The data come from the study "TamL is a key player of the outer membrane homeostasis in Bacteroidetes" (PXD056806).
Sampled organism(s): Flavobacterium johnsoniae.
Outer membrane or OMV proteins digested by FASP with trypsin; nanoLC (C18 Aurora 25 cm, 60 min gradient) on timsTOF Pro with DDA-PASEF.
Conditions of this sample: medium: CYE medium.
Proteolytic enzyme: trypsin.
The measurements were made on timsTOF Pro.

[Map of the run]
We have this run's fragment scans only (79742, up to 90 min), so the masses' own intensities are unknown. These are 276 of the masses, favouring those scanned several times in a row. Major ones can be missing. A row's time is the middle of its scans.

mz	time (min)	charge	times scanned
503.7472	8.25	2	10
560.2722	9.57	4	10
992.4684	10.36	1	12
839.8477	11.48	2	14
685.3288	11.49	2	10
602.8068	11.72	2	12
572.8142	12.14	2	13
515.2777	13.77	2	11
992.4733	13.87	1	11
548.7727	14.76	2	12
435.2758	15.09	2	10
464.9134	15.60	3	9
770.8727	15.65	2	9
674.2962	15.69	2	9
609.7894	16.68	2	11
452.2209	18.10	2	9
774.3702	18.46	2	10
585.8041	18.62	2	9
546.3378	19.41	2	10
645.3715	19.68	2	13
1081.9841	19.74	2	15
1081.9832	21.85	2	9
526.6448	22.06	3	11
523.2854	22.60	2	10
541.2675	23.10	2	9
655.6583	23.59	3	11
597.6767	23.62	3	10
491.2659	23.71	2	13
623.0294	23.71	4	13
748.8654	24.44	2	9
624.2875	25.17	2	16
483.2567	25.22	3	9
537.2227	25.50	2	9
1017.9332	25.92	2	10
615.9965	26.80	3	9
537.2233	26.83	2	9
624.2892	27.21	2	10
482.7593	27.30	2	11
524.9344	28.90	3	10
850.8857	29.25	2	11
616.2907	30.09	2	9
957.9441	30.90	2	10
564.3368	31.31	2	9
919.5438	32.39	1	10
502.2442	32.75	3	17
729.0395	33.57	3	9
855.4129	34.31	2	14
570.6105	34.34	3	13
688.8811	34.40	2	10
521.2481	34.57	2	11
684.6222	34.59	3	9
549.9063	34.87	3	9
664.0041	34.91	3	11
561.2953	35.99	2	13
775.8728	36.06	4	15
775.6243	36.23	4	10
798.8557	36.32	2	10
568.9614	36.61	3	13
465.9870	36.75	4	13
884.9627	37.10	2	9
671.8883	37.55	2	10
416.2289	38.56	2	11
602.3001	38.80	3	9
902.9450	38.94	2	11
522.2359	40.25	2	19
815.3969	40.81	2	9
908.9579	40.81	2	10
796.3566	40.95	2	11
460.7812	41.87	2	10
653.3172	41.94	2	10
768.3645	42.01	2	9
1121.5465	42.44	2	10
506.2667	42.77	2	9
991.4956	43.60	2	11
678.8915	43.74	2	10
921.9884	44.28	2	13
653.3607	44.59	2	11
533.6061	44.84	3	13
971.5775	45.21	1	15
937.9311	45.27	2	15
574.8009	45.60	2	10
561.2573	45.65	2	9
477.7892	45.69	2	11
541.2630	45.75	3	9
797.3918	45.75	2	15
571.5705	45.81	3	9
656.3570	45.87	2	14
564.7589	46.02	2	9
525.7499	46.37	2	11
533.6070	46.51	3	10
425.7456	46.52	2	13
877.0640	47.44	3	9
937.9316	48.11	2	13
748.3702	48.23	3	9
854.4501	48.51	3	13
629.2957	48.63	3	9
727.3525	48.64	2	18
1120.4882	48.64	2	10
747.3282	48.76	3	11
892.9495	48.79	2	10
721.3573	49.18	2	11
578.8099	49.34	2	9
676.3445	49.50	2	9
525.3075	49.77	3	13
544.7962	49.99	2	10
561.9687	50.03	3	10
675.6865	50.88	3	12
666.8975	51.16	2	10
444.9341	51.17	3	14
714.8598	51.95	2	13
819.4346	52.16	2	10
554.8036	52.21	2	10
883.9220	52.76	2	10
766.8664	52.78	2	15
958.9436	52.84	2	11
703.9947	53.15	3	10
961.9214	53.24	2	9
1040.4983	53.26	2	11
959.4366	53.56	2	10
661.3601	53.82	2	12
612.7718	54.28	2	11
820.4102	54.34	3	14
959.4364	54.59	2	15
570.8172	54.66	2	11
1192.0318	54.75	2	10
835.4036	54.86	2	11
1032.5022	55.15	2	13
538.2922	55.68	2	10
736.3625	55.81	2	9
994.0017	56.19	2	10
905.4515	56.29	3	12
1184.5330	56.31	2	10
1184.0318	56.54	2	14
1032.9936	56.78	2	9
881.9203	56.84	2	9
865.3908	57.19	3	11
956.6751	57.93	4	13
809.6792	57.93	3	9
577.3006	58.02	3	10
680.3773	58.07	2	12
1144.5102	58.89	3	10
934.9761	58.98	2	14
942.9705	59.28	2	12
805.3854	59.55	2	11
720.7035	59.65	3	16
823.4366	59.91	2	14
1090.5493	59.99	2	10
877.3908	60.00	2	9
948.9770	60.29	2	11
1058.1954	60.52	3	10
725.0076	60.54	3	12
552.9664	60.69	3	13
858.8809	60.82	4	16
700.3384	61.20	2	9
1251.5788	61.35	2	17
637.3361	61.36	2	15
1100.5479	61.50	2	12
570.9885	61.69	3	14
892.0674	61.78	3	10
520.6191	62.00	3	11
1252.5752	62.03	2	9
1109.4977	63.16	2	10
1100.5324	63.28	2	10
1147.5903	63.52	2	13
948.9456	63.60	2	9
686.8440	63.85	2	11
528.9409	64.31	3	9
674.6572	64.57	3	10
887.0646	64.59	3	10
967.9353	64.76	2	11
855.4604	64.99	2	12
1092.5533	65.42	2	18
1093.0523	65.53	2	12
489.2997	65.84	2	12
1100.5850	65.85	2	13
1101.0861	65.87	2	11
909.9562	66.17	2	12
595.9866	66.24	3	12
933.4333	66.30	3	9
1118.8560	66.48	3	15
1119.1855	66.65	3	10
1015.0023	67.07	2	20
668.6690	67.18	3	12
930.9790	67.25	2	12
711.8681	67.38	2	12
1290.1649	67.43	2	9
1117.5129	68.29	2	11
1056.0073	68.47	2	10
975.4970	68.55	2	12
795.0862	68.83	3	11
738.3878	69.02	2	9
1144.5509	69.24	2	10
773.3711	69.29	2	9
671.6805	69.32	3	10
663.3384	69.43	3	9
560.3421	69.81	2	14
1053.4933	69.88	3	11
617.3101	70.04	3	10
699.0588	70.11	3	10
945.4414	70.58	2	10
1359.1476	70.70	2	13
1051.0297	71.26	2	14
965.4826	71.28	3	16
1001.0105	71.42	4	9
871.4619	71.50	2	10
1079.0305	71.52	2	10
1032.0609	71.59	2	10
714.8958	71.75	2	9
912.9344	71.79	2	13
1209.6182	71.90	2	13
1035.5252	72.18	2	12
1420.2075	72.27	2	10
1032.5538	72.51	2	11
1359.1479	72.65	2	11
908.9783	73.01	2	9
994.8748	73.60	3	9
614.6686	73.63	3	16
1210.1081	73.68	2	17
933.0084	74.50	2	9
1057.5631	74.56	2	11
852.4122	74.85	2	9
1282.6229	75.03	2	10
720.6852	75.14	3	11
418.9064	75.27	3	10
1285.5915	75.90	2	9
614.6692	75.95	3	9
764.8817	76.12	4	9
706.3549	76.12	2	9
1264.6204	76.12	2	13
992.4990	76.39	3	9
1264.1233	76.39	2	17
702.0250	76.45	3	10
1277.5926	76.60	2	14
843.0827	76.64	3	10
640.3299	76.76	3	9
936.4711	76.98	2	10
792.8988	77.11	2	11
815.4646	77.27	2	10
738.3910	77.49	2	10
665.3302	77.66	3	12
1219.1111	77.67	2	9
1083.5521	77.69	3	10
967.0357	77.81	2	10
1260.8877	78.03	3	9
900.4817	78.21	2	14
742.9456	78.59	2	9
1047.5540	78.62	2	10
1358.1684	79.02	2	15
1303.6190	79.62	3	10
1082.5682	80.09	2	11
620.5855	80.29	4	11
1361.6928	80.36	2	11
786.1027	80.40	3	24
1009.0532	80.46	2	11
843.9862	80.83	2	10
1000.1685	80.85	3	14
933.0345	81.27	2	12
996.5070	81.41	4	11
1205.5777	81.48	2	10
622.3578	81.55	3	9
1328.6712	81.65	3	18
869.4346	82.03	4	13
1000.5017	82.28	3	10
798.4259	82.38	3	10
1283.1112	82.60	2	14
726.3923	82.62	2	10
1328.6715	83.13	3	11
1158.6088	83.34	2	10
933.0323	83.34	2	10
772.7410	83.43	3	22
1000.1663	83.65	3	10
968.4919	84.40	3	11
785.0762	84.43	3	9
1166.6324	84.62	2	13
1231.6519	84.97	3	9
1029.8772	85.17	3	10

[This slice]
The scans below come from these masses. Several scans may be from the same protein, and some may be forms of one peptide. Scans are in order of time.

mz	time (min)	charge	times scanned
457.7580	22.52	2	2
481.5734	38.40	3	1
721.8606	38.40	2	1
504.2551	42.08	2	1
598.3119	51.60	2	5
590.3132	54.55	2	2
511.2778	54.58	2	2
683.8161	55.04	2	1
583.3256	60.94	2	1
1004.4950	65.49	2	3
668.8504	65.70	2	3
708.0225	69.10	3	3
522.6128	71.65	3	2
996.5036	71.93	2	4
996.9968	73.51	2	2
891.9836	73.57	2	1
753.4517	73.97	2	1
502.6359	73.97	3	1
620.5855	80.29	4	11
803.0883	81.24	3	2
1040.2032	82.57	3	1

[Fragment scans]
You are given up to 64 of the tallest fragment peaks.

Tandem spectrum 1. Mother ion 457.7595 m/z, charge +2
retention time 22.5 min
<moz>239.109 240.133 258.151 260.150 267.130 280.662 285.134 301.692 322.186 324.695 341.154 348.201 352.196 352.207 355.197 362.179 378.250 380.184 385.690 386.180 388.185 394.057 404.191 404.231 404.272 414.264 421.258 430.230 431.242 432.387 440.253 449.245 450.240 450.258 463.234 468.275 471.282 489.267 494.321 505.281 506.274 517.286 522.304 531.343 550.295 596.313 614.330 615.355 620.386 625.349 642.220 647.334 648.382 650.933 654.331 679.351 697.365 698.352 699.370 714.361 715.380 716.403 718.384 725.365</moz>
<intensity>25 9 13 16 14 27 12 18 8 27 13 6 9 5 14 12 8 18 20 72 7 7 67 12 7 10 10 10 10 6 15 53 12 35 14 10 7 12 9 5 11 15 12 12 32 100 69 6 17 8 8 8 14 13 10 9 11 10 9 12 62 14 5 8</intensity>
Labelled peaks:
y2	267.130
b6^2	324.695
internal PLH	348.201
internal LHT	352.196
y3-H2O	386.180
y3	404.191
p-NH3^2	449.245
y4	517.286
y5-H2O	596.313
y5	614.330
a6	620.386
b6	648.382
y6-H2O	697.365
y6	715.380
Hits:
1. AKTPLHTF (0.98)

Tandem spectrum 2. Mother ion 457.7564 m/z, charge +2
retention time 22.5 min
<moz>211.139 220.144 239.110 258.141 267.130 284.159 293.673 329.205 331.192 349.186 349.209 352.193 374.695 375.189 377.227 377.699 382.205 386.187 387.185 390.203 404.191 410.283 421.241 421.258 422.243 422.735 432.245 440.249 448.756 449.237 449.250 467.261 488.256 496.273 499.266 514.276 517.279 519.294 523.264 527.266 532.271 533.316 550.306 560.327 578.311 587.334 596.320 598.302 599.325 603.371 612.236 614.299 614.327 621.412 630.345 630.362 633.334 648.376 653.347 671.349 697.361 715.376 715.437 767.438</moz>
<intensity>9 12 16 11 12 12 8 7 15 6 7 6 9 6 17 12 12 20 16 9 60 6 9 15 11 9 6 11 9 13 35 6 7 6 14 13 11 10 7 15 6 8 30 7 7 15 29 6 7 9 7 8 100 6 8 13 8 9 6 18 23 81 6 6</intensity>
Same precursor as scan 1 and at about the same time. Recurring here: scan 1's b6, y2, y3, y4, y5 and y6.
Labelled peaks:
y2	267.130
b3-NH3	284.159
y6-H2O^2	349.186
y3-H2O	386.187
y3	404.191
y7^2	422.243
p-H2O^2	448.756
p-NH3^2	449.250
y4-H2O	499.266
y4	517.279
y5-H2O	596.320
y5	614.327
b6-H2O	630.362
b6	648.376
y6-H2O	697.361
y6	715.376
Hits:
1. AKTPLHTF (0.99)

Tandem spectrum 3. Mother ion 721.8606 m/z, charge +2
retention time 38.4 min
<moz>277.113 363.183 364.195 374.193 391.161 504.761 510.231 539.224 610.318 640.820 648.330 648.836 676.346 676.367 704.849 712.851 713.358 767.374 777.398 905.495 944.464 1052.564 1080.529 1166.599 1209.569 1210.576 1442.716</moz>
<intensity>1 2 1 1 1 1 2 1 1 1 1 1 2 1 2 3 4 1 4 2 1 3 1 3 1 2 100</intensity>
Labelled peaks:
b2	277.113
y3	363.183
b3	391.161
y11^2	648.330
y11^2 M+1	648.836
y6	676.346
p-H2O^2	712.851
p-NH3^2	713.358
b6	767.374
y7	777.398
y8	905.495
y9	1052.564
b9	1080.529
y10	1166.599
b10	1209.569
p	1442.716
Hits:
1. FENFKTELAESK (0.99)

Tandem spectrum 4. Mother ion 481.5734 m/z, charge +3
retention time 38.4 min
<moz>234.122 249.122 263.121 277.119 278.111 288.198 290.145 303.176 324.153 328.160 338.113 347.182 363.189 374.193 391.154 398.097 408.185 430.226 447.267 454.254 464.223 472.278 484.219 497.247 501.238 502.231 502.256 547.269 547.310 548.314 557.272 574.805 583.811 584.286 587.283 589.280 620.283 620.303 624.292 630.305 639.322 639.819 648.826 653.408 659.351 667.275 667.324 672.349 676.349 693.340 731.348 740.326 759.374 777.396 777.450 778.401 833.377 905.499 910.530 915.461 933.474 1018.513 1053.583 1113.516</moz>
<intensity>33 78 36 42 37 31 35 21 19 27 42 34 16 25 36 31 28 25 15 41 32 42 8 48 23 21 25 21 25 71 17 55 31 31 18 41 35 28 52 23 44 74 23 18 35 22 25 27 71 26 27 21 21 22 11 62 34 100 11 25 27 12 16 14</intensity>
The same neutral mass as scan 3, in a different charge state and at about the same time. Shared peaks include scan 3's b2, b3, y3, y6, y7 and y8.
Labelled peaks:
a2	249.122
b2	277.119
y3	363.189
b3	391.154
internal KTEL	472.278
y5	547.310
y10-H2O^2	574.805
y10^2	583.811
y11-H2O^2	639.322
y11-NH3^2	639.819
y6	676.349
y7-H2O	759.374
y7	777.396
y8	905.499
Hits:
1. FENFKTELAESK (0.90)

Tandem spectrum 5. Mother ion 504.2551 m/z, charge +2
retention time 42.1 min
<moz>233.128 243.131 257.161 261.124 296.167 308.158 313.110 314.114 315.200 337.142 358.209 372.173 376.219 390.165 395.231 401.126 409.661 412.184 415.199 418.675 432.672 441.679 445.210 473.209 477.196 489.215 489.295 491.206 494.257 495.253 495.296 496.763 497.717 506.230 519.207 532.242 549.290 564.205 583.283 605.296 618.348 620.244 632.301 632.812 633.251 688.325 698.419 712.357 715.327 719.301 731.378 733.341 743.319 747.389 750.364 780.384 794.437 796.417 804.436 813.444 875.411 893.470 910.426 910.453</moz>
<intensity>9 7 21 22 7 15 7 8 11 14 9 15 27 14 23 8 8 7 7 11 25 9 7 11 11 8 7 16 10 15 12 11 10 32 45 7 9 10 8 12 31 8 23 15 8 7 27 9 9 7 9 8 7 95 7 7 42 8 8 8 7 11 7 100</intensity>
Labelled peaks:
a2	233.128
y2-H2O	257.161
b2	261.124
y3-H2O	358.209
y3	376.219
b3	390.165
y4	489.295
p-H2O^2	495.253
b4	519.207
y5	618.348
b5	632.301
b6-H2O	715.327
b6	733.341
y6	747.389
y7	910.453
Hits:
1. PYEEITQK (0.99)

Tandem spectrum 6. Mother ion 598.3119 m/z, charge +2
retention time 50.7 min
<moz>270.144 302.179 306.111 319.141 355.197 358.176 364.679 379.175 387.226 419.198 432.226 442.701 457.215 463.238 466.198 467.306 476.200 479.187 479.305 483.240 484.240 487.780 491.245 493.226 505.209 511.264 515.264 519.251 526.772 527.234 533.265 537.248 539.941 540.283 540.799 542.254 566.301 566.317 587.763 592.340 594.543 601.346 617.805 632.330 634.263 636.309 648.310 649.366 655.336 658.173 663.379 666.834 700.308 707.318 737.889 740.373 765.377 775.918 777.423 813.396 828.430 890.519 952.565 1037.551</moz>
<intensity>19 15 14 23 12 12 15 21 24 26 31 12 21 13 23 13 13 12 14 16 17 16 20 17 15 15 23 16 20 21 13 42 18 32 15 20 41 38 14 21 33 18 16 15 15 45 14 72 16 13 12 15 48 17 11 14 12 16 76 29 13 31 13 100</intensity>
Labelled peaks:
b3	306.111
internal GNF	319.141
b4-CH4SO	355.197
b4	419.198
internal GNFL	432.226
y5	592.340
y6-NH3	632.330
y6	649.366
b7-H2O	700.308
y7	777.423
y8	890.519
y9	1037.551
Hits:
1. SAM[+15.9949]IQGNFLAK (0.99)

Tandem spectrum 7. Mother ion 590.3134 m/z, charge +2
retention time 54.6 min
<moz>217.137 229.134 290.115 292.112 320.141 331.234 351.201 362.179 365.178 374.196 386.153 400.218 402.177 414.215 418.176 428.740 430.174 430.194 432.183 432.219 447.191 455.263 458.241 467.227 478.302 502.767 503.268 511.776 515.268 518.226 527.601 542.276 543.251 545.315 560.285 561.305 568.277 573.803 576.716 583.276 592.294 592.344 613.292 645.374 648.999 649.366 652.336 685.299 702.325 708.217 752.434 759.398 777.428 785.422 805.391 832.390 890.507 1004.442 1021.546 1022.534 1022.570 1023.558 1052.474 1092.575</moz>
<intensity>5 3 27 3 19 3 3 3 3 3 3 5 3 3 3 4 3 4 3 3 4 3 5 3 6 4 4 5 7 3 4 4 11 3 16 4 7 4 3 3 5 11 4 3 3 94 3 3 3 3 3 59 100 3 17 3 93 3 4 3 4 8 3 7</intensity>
Relative to scan 6, this peptide measures about 16.00 Da lighter. The peaks in common include that scan's y5, y6, y7 and y8. Moved by the same mass: that scan's b3 to 290.115, y9 to 1021.546.
Labelled peaks:
b3	290.115
y3	331.234
y4	478.302
y9-NH3^2	502.767
y9-NH3^2 M+1	503.268
y5	592.344
y6	649.366
b7-NH3	685.299
b7	702.325
y7	777.428
y8	890.507
y9	1021.546
y10	1092.575
Hits:
1. SAMIQGNFLAK (0.99)

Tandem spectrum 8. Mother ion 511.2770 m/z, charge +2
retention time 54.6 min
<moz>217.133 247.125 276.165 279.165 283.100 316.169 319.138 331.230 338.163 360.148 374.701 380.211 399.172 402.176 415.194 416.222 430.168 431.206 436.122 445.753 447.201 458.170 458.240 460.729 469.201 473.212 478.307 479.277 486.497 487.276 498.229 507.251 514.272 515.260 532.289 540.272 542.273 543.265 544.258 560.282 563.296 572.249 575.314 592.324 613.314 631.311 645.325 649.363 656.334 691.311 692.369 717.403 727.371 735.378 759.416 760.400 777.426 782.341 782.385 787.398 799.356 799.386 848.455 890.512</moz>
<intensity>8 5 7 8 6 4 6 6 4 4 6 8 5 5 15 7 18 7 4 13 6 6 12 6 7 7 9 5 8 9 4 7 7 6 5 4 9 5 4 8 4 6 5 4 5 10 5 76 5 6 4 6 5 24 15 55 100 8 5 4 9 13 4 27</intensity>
Relative to scan 7, this peptide measures about 158.07 Da lighter. Shared peaks include that scan's y3, y4, y6, y7 and y8. Shifted by that mass: that scan's b7 to 544.258 (b5 here).
Labelled peaks:
a2	217.133
internal GNF	319.138
y3	331.230
y8^2	445.753
internal QGNF	447.201
y4	478.307
b5	544.258
y5-NH3	575.314
y6	649.363
b6	691.311
y7-NH3	760.400
y7	777.426
y8	890.512
Hits:
1. MIQGNFLAK (0.98)

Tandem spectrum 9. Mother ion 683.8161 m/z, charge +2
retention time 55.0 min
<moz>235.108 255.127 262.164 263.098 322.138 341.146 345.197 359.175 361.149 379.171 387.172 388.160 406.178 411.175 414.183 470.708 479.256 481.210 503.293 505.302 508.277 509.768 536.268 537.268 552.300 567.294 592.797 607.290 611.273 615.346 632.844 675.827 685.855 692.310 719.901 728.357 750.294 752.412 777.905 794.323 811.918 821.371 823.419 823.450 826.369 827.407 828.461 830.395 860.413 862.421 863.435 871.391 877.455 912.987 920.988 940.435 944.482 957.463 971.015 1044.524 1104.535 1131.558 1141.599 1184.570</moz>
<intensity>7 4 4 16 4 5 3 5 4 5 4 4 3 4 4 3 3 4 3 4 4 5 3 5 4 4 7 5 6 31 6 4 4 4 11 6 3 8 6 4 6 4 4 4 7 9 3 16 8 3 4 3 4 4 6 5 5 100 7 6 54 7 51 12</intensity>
Labelled peaks:
a2	235.108
b2	263.098
internal PNE	341.146
y6-H2O	728.357
b6	750.294
y7	860.413
y8-NH3	940.435
y8	957.463
y9	1104.535
Hits:
1. DFFPNENNELK (0.90)

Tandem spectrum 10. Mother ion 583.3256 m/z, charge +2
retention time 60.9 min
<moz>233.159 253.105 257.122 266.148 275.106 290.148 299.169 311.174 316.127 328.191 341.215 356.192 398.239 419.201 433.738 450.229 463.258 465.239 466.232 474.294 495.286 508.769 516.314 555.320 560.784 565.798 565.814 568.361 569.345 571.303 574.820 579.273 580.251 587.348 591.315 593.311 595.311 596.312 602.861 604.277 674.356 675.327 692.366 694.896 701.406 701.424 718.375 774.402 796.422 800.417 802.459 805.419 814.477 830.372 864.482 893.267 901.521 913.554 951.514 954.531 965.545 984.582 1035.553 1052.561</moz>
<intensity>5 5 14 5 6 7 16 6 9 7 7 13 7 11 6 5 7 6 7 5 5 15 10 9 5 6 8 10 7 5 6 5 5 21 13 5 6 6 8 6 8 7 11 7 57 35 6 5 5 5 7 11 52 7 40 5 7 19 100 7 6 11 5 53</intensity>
Labelled peaks:
b4	465.239
y4	474.294
y5-NH3	571.303
p-NH3^2	574.820
b6-H2O	674.356
b6-NH3	675.327
b6	692.366
y6	701.424
y7	864.482
y8	951.514
y9-NH3	1035.553
y9	1052.561
Hits:
1. ITSYLNLVDK (0.99)

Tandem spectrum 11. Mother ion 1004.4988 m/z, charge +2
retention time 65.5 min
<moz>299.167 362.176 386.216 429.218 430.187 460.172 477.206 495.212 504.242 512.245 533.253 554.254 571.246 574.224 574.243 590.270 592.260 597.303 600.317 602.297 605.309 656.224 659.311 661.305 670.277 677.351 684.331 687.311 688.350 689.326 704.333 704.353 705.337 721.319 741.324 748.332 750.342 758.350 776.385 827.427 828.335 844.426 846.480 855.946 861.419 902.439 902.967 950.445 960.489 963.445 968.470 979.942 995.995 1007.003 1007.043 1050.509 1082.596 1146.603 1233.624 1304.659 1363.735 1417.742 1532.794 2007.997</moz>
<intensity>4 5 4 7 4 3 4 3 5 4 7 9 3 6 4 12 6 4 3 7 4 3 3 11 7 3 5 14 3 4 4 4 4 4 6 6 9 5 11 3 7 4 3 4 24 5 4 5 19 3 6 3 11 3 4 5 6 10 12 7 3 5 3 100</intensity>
Labelled peaks:
y3	386.216
b5	477.206
y4	533.253
b6-NH3	574.224
y5	590.270
y6	661.305
b7-NH3	687.311
b7	704.333
y7	748.332
b8-NH3	758.350
y8	861.419
y18^2	902.439
y9	960.489
p-NH3^2	995.995
y11-CH4SO	1082.596
y11	1146.603
y12	1233.624
y13	1304.659
y14	1417.742
p	2007.997
Hits:
1. GFANSNLASSVVLSAGM[+15.9949]NPR (0.99)

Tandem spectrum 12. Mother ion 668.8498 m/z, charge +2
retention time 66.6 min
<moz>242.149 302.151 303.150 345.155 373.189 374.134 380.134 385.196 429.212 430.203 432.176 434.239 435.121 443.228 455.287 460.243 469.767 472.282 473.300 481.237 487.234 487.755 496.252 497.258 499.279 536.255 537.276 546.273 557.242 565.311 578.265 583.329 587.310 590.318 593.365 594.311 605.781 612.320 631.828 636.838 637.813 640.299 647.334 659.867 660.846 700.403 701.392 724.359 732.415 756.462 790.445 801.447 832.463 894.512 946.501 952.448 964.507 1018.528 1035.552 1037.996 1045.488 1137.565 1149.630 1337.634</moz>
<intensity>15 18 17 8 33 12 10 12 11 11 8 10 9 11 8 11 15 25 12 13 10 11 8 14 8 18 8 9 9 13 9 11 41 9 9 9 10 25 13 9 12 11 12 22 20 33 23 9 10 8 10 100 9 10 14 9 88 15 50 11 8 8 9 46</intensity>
Labelled peaks:
internal GLA	242.149
b3	302.151
b4	373.189
y4	472.282
b5	536.255
y5	587.310
y6	700.403
y7	801.447
y8-H2O	946.501
b9	952.448
y8	964.507
y9-NH3	1018.528
y9	1035.552
Hits:
1. MGLAYTIDSPIR (0.99)

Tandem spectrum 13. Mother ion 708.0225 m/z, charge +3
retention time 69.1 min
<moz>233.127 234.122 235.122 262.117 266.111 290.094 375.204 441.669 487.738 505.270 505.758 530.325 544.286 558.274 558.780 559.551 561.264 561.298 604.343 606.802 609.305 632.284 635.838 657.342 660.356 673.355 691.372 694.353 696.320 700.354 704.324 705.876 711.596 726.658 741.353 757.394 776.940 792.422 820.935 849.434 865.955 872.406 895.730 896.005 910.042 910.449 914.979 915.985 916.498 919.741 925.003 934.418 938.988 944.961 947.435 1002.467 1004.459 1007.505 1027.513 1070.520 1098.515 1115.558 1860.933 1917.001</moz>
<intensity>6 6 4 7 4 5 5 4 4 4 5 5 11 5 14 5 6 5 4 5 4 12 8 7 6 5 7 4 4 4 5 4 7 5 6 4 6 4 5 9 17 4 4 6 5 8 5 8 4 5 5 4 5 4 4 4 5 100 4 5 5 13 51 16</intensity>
Labelled peaks:
a2	234.122
b2	262.117
internal FNI	375.204
b9^2	558.274
b10^2	606.802
y10-NH3^2	609.305
b6	741.353
y14^2	849.434
y7	910.449
b8	1002.467
y8	1007.505
b9-NH3	1098.515
b9	1115.558
y15	1860.933
Hits:
1. NFYSTKFNIPYEEITQK (0.90)

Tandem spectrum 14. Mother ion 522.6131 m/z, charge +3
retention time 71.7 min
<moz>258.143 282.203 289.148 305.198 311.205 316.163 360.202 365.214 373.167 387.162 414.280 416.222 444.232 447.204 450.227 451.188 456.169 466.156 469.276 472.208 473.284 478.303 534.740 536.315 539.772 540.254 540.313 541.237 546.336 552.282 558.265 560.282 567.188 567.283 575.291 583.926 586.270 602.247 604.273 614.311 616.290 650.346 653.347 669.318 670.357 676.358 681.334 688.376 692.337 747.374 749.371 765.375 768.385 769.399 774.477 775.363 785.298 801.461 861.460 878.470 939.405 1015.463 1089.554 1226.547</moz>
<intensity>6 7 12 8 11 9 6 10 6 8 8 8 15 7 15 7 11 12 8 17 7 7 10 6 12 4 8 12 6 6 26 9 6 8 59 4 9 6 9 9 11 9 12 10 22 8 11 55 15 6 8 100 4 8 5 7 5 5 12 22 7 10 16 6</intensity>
Labelled peaks:
a3	305.198
b3-NH3	316.163
y3	365.214
b4-NH3	444.232
b8-NH3^2	450.227
internal QNLL	469.276
y4	478.303
b5-NH3	558.265
b5	575.291
y6	650.346
b6-H2O	670.357
b6	688.376
y7-H2O	747.374
y7	765.375
b7	801.461
y8	878.470
Hits:
1. KGFQNLLDDGIAFK (0.90)

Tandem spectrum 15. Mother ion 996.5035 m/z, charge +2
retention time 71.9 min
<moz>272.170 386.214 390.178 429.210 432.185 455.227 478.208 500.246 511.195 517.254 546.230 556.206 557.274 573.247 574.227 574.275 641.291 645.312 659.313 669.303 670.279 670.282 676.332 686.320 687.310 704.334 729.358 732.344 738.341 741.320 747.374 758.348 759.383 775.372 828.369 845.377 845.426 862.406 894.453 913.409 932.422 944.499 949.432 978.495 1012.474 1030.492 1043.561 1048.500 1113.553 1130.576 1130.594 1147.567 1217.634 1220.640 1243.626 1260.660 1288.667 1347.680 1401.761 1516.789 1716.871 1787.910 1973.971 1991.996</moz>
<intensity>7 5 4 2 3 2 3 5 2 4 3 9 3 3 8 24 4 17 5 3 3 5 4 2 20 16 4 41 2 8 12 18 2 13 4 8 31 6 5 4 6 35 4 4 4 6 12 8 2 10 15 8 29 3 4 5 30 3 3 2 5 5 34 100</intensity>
Relative to scan 11, the neutral mass is about 15.99 Da lighter. The peaks in common include scan 11's b7 and y3. Shifted by that mass: that scan's y4 to 517.254, y5 to 574.275, y6 to 645.312, y7 to 732.344, y8 to 845.426.
Labelled peaks:
y2	272.170
y3	386.214
b4	390.178
internal NSNL	429.210
y4	517.254
b6-H2O	573.247
b6-NH3	574.227
y5	574.275
y6	645.312
b7-H2O	686.320
b7-NH3	687.310
b7	704.334
y7	732.344
a8	747.374
b8-NH3	758.348
b8	775.372
b9-NH3	845.377
y8	845.426
b9	862.406
y18^2	894.453
b10-NH3	932.422
y9	944.499
b10	949.432
b11-H2O	1030.492
y10	1043.561
b11	1048.500
y11-NH3	1113.553
y11	1130.594
b12	1147.567
y12	1217.634
b13-NH3	1243.626
b13	1260.660
y13	1288.667
b14	1347.680
y14	1401.761
y17	1716.871
y18	1787.910
p	1991.996
Hits:
1. GFANSNLASSVVLSAGMNPR (0.99)

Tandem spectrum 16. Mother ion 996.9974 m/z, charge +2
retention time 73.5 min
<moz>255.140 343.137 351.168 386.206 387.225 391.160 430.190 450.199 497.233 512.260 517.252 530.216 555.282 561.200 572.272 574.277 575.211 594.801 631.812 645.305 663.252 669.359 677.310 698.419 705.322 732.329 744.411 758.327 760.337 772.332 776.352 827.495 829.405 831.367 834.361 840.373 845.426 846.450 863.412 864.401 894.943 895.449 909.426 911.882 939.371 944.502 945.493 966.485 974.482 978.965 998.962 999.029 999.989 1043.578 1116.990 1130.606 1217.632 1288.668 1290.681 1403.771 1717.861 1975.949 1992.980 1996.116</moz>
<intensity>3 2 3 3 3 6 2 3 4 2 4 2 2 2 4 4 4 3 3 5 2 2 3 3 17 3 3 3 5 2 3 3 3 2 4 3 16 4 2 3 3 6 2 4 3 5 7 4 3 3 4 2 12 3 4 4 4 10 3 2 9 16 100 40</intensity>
Compared with scan 15, this peptide measures about 0.99 Da heavier. Shared peaks include scan 15's y5, y6, y8, y9, y10, y11, y12 and y13. Moved by the same mass, divided by the ion's charge: scan 15's b4 to 391.160, b7 to 705.322, b8 to 776.352, y17 to 1717.861, y18^2 to 894.943.
Labelled peaks:
internal SNLA	386.206
b4	391.160
internal N[+0.9840]SNL	430.190
y4	517.252
y5	574.277
b6-NH3	575.211
y6	645.305
b7	705.322
b8	776.352
y8	845.426
y18^2	894.943
y18^2 M+1	895.449
y9	944.502
y10	1043.578
y11	1130.606
y12	1217.632
y13	1288.668
y17	1717.861
p	1992.980
Hits:
1. GFAN[+0.9840]SNLASSVVLSAGMNPR (0.98)

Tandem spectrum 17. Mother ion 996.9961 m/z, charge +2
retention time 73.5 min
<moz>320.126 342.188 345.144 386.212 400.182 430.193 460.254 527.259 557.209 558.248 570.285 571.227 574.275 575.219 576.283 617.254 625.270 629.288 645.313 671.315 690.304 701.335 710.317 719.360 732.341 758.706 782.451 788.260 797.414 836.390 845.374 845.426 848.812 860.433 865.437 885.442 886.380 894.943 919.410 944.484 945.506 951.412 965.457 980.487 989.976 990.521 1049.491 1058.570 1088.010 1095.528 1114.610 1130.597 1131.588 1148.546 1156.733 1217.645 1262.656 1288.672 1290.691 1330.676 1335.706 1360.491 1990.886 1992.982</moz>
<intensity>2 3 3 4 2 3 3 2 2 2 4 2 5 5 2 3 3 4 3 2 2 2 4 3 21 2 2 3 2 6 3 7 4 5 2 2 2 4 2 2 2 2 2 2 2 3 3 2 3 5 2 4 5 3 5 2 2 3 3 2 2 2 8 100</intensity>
The same precursor as scan 16 and at about the same time. A modification may sit on another residue here, which would move the fragments between the two sites. Recurring here: scan 16's y5, y6, y8, y9, y11, y12, y13 and y18^2.
Labelled peaks:
y3	386.212
internal NSN[+0.9840]L	430.193
y5	574.275
b6-NH3	575.219
y6	645.313
y7	732.341
b9-H2O	845.374
y8	845.426
y18^2	894.943
y9	944.484
b11	1049.491
y11	1130.597
b12	1148.546
y12	1217.645
y13	1288.672
b14-H2O	1330.676
p	1992.982
Hits:
1. GFANSN[+0.9840]LASSVVLSAGMNPR (0.55)
2. GFAN[+0.9840]SNLASSVVLSAGMNPR (0.40)
These differ only in where the modification sits.

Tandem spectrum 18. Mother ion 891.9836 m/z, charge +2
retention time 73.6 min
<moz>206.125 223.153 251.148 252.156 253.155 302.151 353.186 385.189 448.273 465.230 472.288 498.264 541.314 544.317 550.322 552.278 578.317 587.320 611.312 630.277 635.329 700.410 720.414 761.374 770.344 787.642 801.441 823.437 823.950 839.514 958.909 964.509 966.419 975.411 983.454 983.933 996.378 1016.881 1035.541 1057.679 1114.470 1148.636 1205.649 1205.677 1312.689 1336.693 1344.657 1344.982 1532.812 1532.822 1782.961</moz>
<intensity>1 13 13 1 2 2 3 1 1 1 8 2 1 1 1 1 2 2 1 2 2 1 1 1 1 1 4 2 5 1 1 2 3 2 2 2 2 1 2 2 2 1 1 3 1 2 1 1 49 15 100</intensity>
Relative to scan 12, the neutral mass is about 446.27 Da heavier. Shared peaks include scan 12's y4, y5, y6, y7, y8 and y9.
Labelled peaks:
a2	223.153
b2	251.148
internal MGL	302.151
internal PVMG	385.189
y4	472.288
b5	578.317
y5	587.320
b6	635.329
y6	700.410
y7	801.441
y15^2	823.437
y8	964.509
y9	1035.541
y10	1148.636
y11	1205.649
y12	1336.693
y14	1532.812
p	1782.961
Hits:
1. HIPVMGLAYTIDSPIR (0.99)

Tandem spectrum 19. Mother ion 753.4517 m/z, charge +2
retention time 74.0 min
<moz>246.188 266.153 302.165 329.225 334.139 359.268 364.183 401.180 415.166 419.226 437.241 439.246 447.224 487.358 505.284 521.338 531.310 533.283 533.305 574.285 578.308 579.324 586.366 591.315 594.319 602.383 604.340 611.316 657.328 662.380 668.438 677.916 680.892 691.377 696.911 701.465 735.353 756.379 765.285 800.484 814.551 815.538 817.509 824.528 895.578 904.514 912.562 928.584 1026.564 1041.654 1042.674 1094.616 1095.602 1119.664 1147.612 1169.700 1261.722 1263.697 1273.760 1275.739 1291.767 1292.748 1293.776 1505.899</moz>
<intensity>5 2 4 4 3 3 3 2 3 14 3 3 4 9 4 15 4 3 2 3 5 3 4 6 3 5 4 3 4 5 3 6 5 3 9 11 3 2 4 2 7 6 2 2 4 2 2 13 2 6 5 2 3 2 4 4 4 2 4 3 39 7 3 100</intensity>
Against scan 10, the neutral mass is about 340.25 Da heavier. Moved by the same mass: scan 10's y4 to 814.551 (y7 here), y6 to 1041.654 (y9 here), y8 to 1291.767 (y11 here).
Labelled peaks:
y3	359.268
b4-H2O	447.224
y4	487.358
y9^2	521.338
b5	578.308
y5	602.383
y12^2	696.911
y6	701.465
y7	814.551
b8	904.514
y8	928.584
y9	1041.654
y11-H2O	1273.760
y11	1291.767
p	1505.899
Hits:
1. ITSYLNLVDKIVK (0.99)

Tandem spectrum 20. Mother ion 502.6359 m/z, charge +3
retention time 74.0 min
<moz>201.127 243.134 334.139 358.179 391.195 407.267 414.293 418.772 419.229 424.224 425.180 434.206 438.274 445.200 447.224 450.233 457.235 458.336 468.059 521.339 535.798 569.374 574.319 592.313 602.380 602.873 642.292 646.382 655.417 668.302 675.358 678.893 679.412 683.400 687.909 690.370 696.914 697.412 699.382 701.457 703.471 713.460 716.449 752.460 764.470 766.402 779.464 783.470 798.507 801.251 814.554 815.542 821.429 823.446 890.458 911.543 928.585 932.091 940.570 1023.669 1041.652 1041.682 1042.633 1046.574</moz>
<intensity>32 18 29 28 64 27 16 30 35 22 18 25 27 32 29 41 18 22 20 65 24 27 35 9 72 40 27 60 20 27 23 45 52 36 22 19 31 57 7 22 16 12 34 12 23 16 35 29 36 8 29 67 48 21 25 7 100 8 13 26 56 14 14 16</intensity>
The same neutral mass as scan 19, at another charge and at about the same time. Shared peaks include that scan's y5, y6, y7, y8, y9, y9^2 and y12^2.
Labelled peaks:
internal YLN	391.195
b4-H2O	447.224
y9^2	521.339
b10^2	574.319
y5	602.380
y10^2	602.873
y11^2	646.382
y12-H2O^2	687.909
y12^2	696.914
y6	701.457
y7	814.554
y8-NH3	911.543
y8	928.585
y9-H2O	1023.669
y9	1041.652
Hits:
1. ITSYLNLVDKIVK (0.99)

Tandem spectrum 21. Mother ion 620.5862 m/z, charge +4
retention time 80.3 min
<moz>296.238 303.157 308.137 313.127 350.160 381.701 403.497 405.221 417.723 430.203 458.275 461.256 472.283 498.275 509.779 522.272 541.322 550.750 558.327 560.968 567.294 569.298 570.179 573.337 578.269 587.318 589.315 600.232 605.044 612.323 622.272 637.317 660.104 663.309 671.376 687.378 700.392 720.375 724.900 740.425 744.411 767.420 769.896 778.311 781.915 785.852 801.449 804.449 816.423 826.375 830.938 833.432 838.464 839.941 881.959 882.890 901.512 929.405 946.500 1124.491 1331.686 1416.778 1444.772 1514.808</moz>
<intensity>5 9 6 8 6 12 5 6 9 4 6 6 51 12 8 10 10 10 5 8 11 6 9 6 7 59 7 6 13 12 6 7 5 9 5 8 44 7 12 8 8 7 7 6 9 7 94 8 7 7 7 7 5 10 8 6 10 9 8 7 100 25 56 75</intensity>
Relative to scan 18, the neutral mass is about 696.36 Da heavier. The peaks in common include that scan's y4, y5 and y7. Moved by the same mass: that scan's b6 to 1331.686 (b12 here).
Labelled peaks:
b7^2	417.723
y4	472.283
internal PVMGL	498.275
y5-H2O	569.298
y5	587.318
y6	700.392
y7	801.449
b7-H2O	816.423
b15-H2O^2	830.938
b15^2	839.941
y8-H2O	946.500
b12	1331.686
a13	1416.778
b13	1444.772
y14-H2O	1514.808
Hits:
1. TPLHTFHIPVMGLAYTIDSPIR (0.90)

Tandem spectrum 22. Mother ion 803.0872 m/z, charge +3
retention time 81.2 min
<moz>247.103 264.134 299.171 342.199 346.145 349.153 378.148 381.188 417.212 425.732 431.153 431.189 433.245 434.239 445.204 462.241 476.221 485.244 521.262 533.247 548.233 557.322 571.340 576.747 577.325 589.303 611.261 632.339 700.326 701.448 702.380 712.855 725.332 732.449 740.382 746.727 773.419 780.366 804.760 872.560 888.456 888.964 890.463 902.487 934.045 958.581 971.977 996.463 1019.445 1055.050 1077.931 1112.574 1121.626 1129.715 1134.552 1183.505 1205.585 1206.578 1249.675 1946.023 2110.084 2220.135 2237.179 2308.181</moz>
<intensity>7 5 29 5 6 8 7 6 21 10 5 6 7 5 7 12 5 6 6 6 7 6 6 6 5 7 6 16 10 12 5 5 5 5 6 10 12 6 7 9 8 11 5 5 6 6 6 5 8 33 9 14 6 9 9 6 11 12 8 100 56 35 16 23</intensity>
Labelled peaks:
b3	299.171
internal QYG	349.153
a4	434.239
b4-NH3	445.204
b4	462.241
b6	632.339
y16^2	888.456
y16^2 M+1	888.964
y19^2	1055.050
y9	1134.552
y10	1205.585
y10 M+1	1206.578
y18	1946.023
y20-NH3	2220.135
y20	2237.179
y21	2308.181
Hits:
1. VAQYGISSVIALADDDLIEKMR (0.90)

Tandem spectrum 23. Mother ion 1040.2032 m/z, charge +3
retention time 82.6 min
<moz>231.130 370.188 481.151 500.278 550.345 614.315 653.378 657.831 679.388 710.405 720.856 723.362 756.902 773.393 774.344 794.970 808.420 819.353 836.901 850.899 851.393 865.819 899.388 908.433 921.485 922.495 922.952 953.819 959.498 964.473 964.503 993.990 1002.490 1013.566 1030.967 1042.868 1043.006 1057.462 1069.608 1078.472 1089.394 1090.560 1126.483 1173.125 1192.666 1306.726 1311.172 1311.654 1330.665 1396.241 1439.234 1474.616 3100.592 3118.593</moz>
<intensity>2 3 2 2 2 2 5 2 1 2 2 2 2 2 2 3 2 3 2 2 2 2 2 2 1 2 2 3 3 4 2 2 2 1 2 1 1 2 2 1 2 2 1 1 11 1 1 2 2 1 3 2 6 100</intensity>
Labelled peaks:
b5	500.278
y4	550.345
b6	614.315
y11^2	653.378
y5	679.388
b7	774.344
y14^2	794.970
y6	808.420
b17^2	850.899
b17^2 M+1	851.393
y27^3	959.498
b21^2	1043.006
b11-H2O	1078.472
b22-H2O^2	1090.560
y22^2	1173.125
y10	1192.666
p	3118.593
Hits:
1. IESGLNC[+57.0215]GGHAFATDGLLLGTILEEFKQK (0.90)

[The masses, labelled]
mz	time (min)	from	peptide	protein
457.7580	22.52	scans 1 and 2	AKTPLHTF	Uncharacterized protein (A5FMM2)
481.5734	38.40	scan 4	FENFKTELAESK	Uncharacterized protein (A5FMM2)
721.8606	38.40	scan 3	FENFKTELAESK	Uncharacterized protein (A5FMM2)
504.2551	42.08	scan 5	PYEEITQK	Uncharacterized protein (A5FMM2)
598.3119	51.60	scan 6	SAM[+15.9949]IQGNFLAK	Uncharacterized protein (A5FMM2)
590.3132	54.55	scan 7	SAMIQGNFLAK	Uncharacterized protein (A5FMM2)
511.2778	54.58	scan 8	MIQGNFLAK	Uncharacterized protein (A5FMM2)
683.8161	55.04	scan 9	DFFPNENNELK	Uncharacterized protein (A5FMM2)
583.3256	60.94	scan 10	ITSYLNLVDK	Uncharacterized protein (A5FMM2)
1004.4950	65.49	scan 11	GFANSNLASSVVLSAGM[+15.9949]NPR	Uncharacterized protein (A5FMM2)
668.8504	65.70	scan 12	MGLAYTIDSPIR	Uncharacterized protein (A5FMM2)
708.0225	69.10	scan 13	NFYSTKFNIPYEEITQK	Uncharacterized protein (A5FMM2)
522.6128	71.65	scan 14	KGFQNLLDDGIAFK	Uncharacterized protein (A5FMM2)
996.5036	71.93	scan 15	GFANSNLASSVVLSAGMNPR	Uncharacterized protein (A5FMM2)
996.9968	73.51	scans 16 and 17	GFAN[+0.9840]SNLASSVVLSAGMNPR	Uncharacterized protein (A5FMM2)
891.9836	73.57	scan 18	HIPVMGLAYTIDSPIR	Uncharacterized protein (A5FMM2)
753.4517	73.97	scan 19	ITSYLNLVDKIVK	Uncharacterized protein (A5FMM2)
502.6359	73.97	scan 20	ITSYLNLVDKIVK	Uncharacterized protein (A5FMM2)
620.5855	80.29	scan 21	TPLHTFHIPVMGLAYTIDSPIR	Uncharacterized protein (A5FMM2)
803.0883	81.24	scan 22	VAQYGISSVIALADDDLIEKMR	Uncharacterized protein (A5FMM2)
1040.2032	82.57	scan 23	IESGLNC[+57.0215]GGHAFATDGLLLGTILEEFKQK	Uncharacterized protein (A5FMM2)

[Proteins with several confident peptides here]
- Scans 1, 2, 3, 4, 5, 6, 7, 8, 9, 10, 11, 12, 13, 14, 15, 16, 17, 18, 19, 20, 21, 22 and 23: 16 peptides of Uncharacterized protein (Fjoh_0504, A5FMM2). These scans cover residues 2-64, 73-85, 88-99, 117-130, 178-197, 207-217, 229-239 and 249-277 of its 602 residues.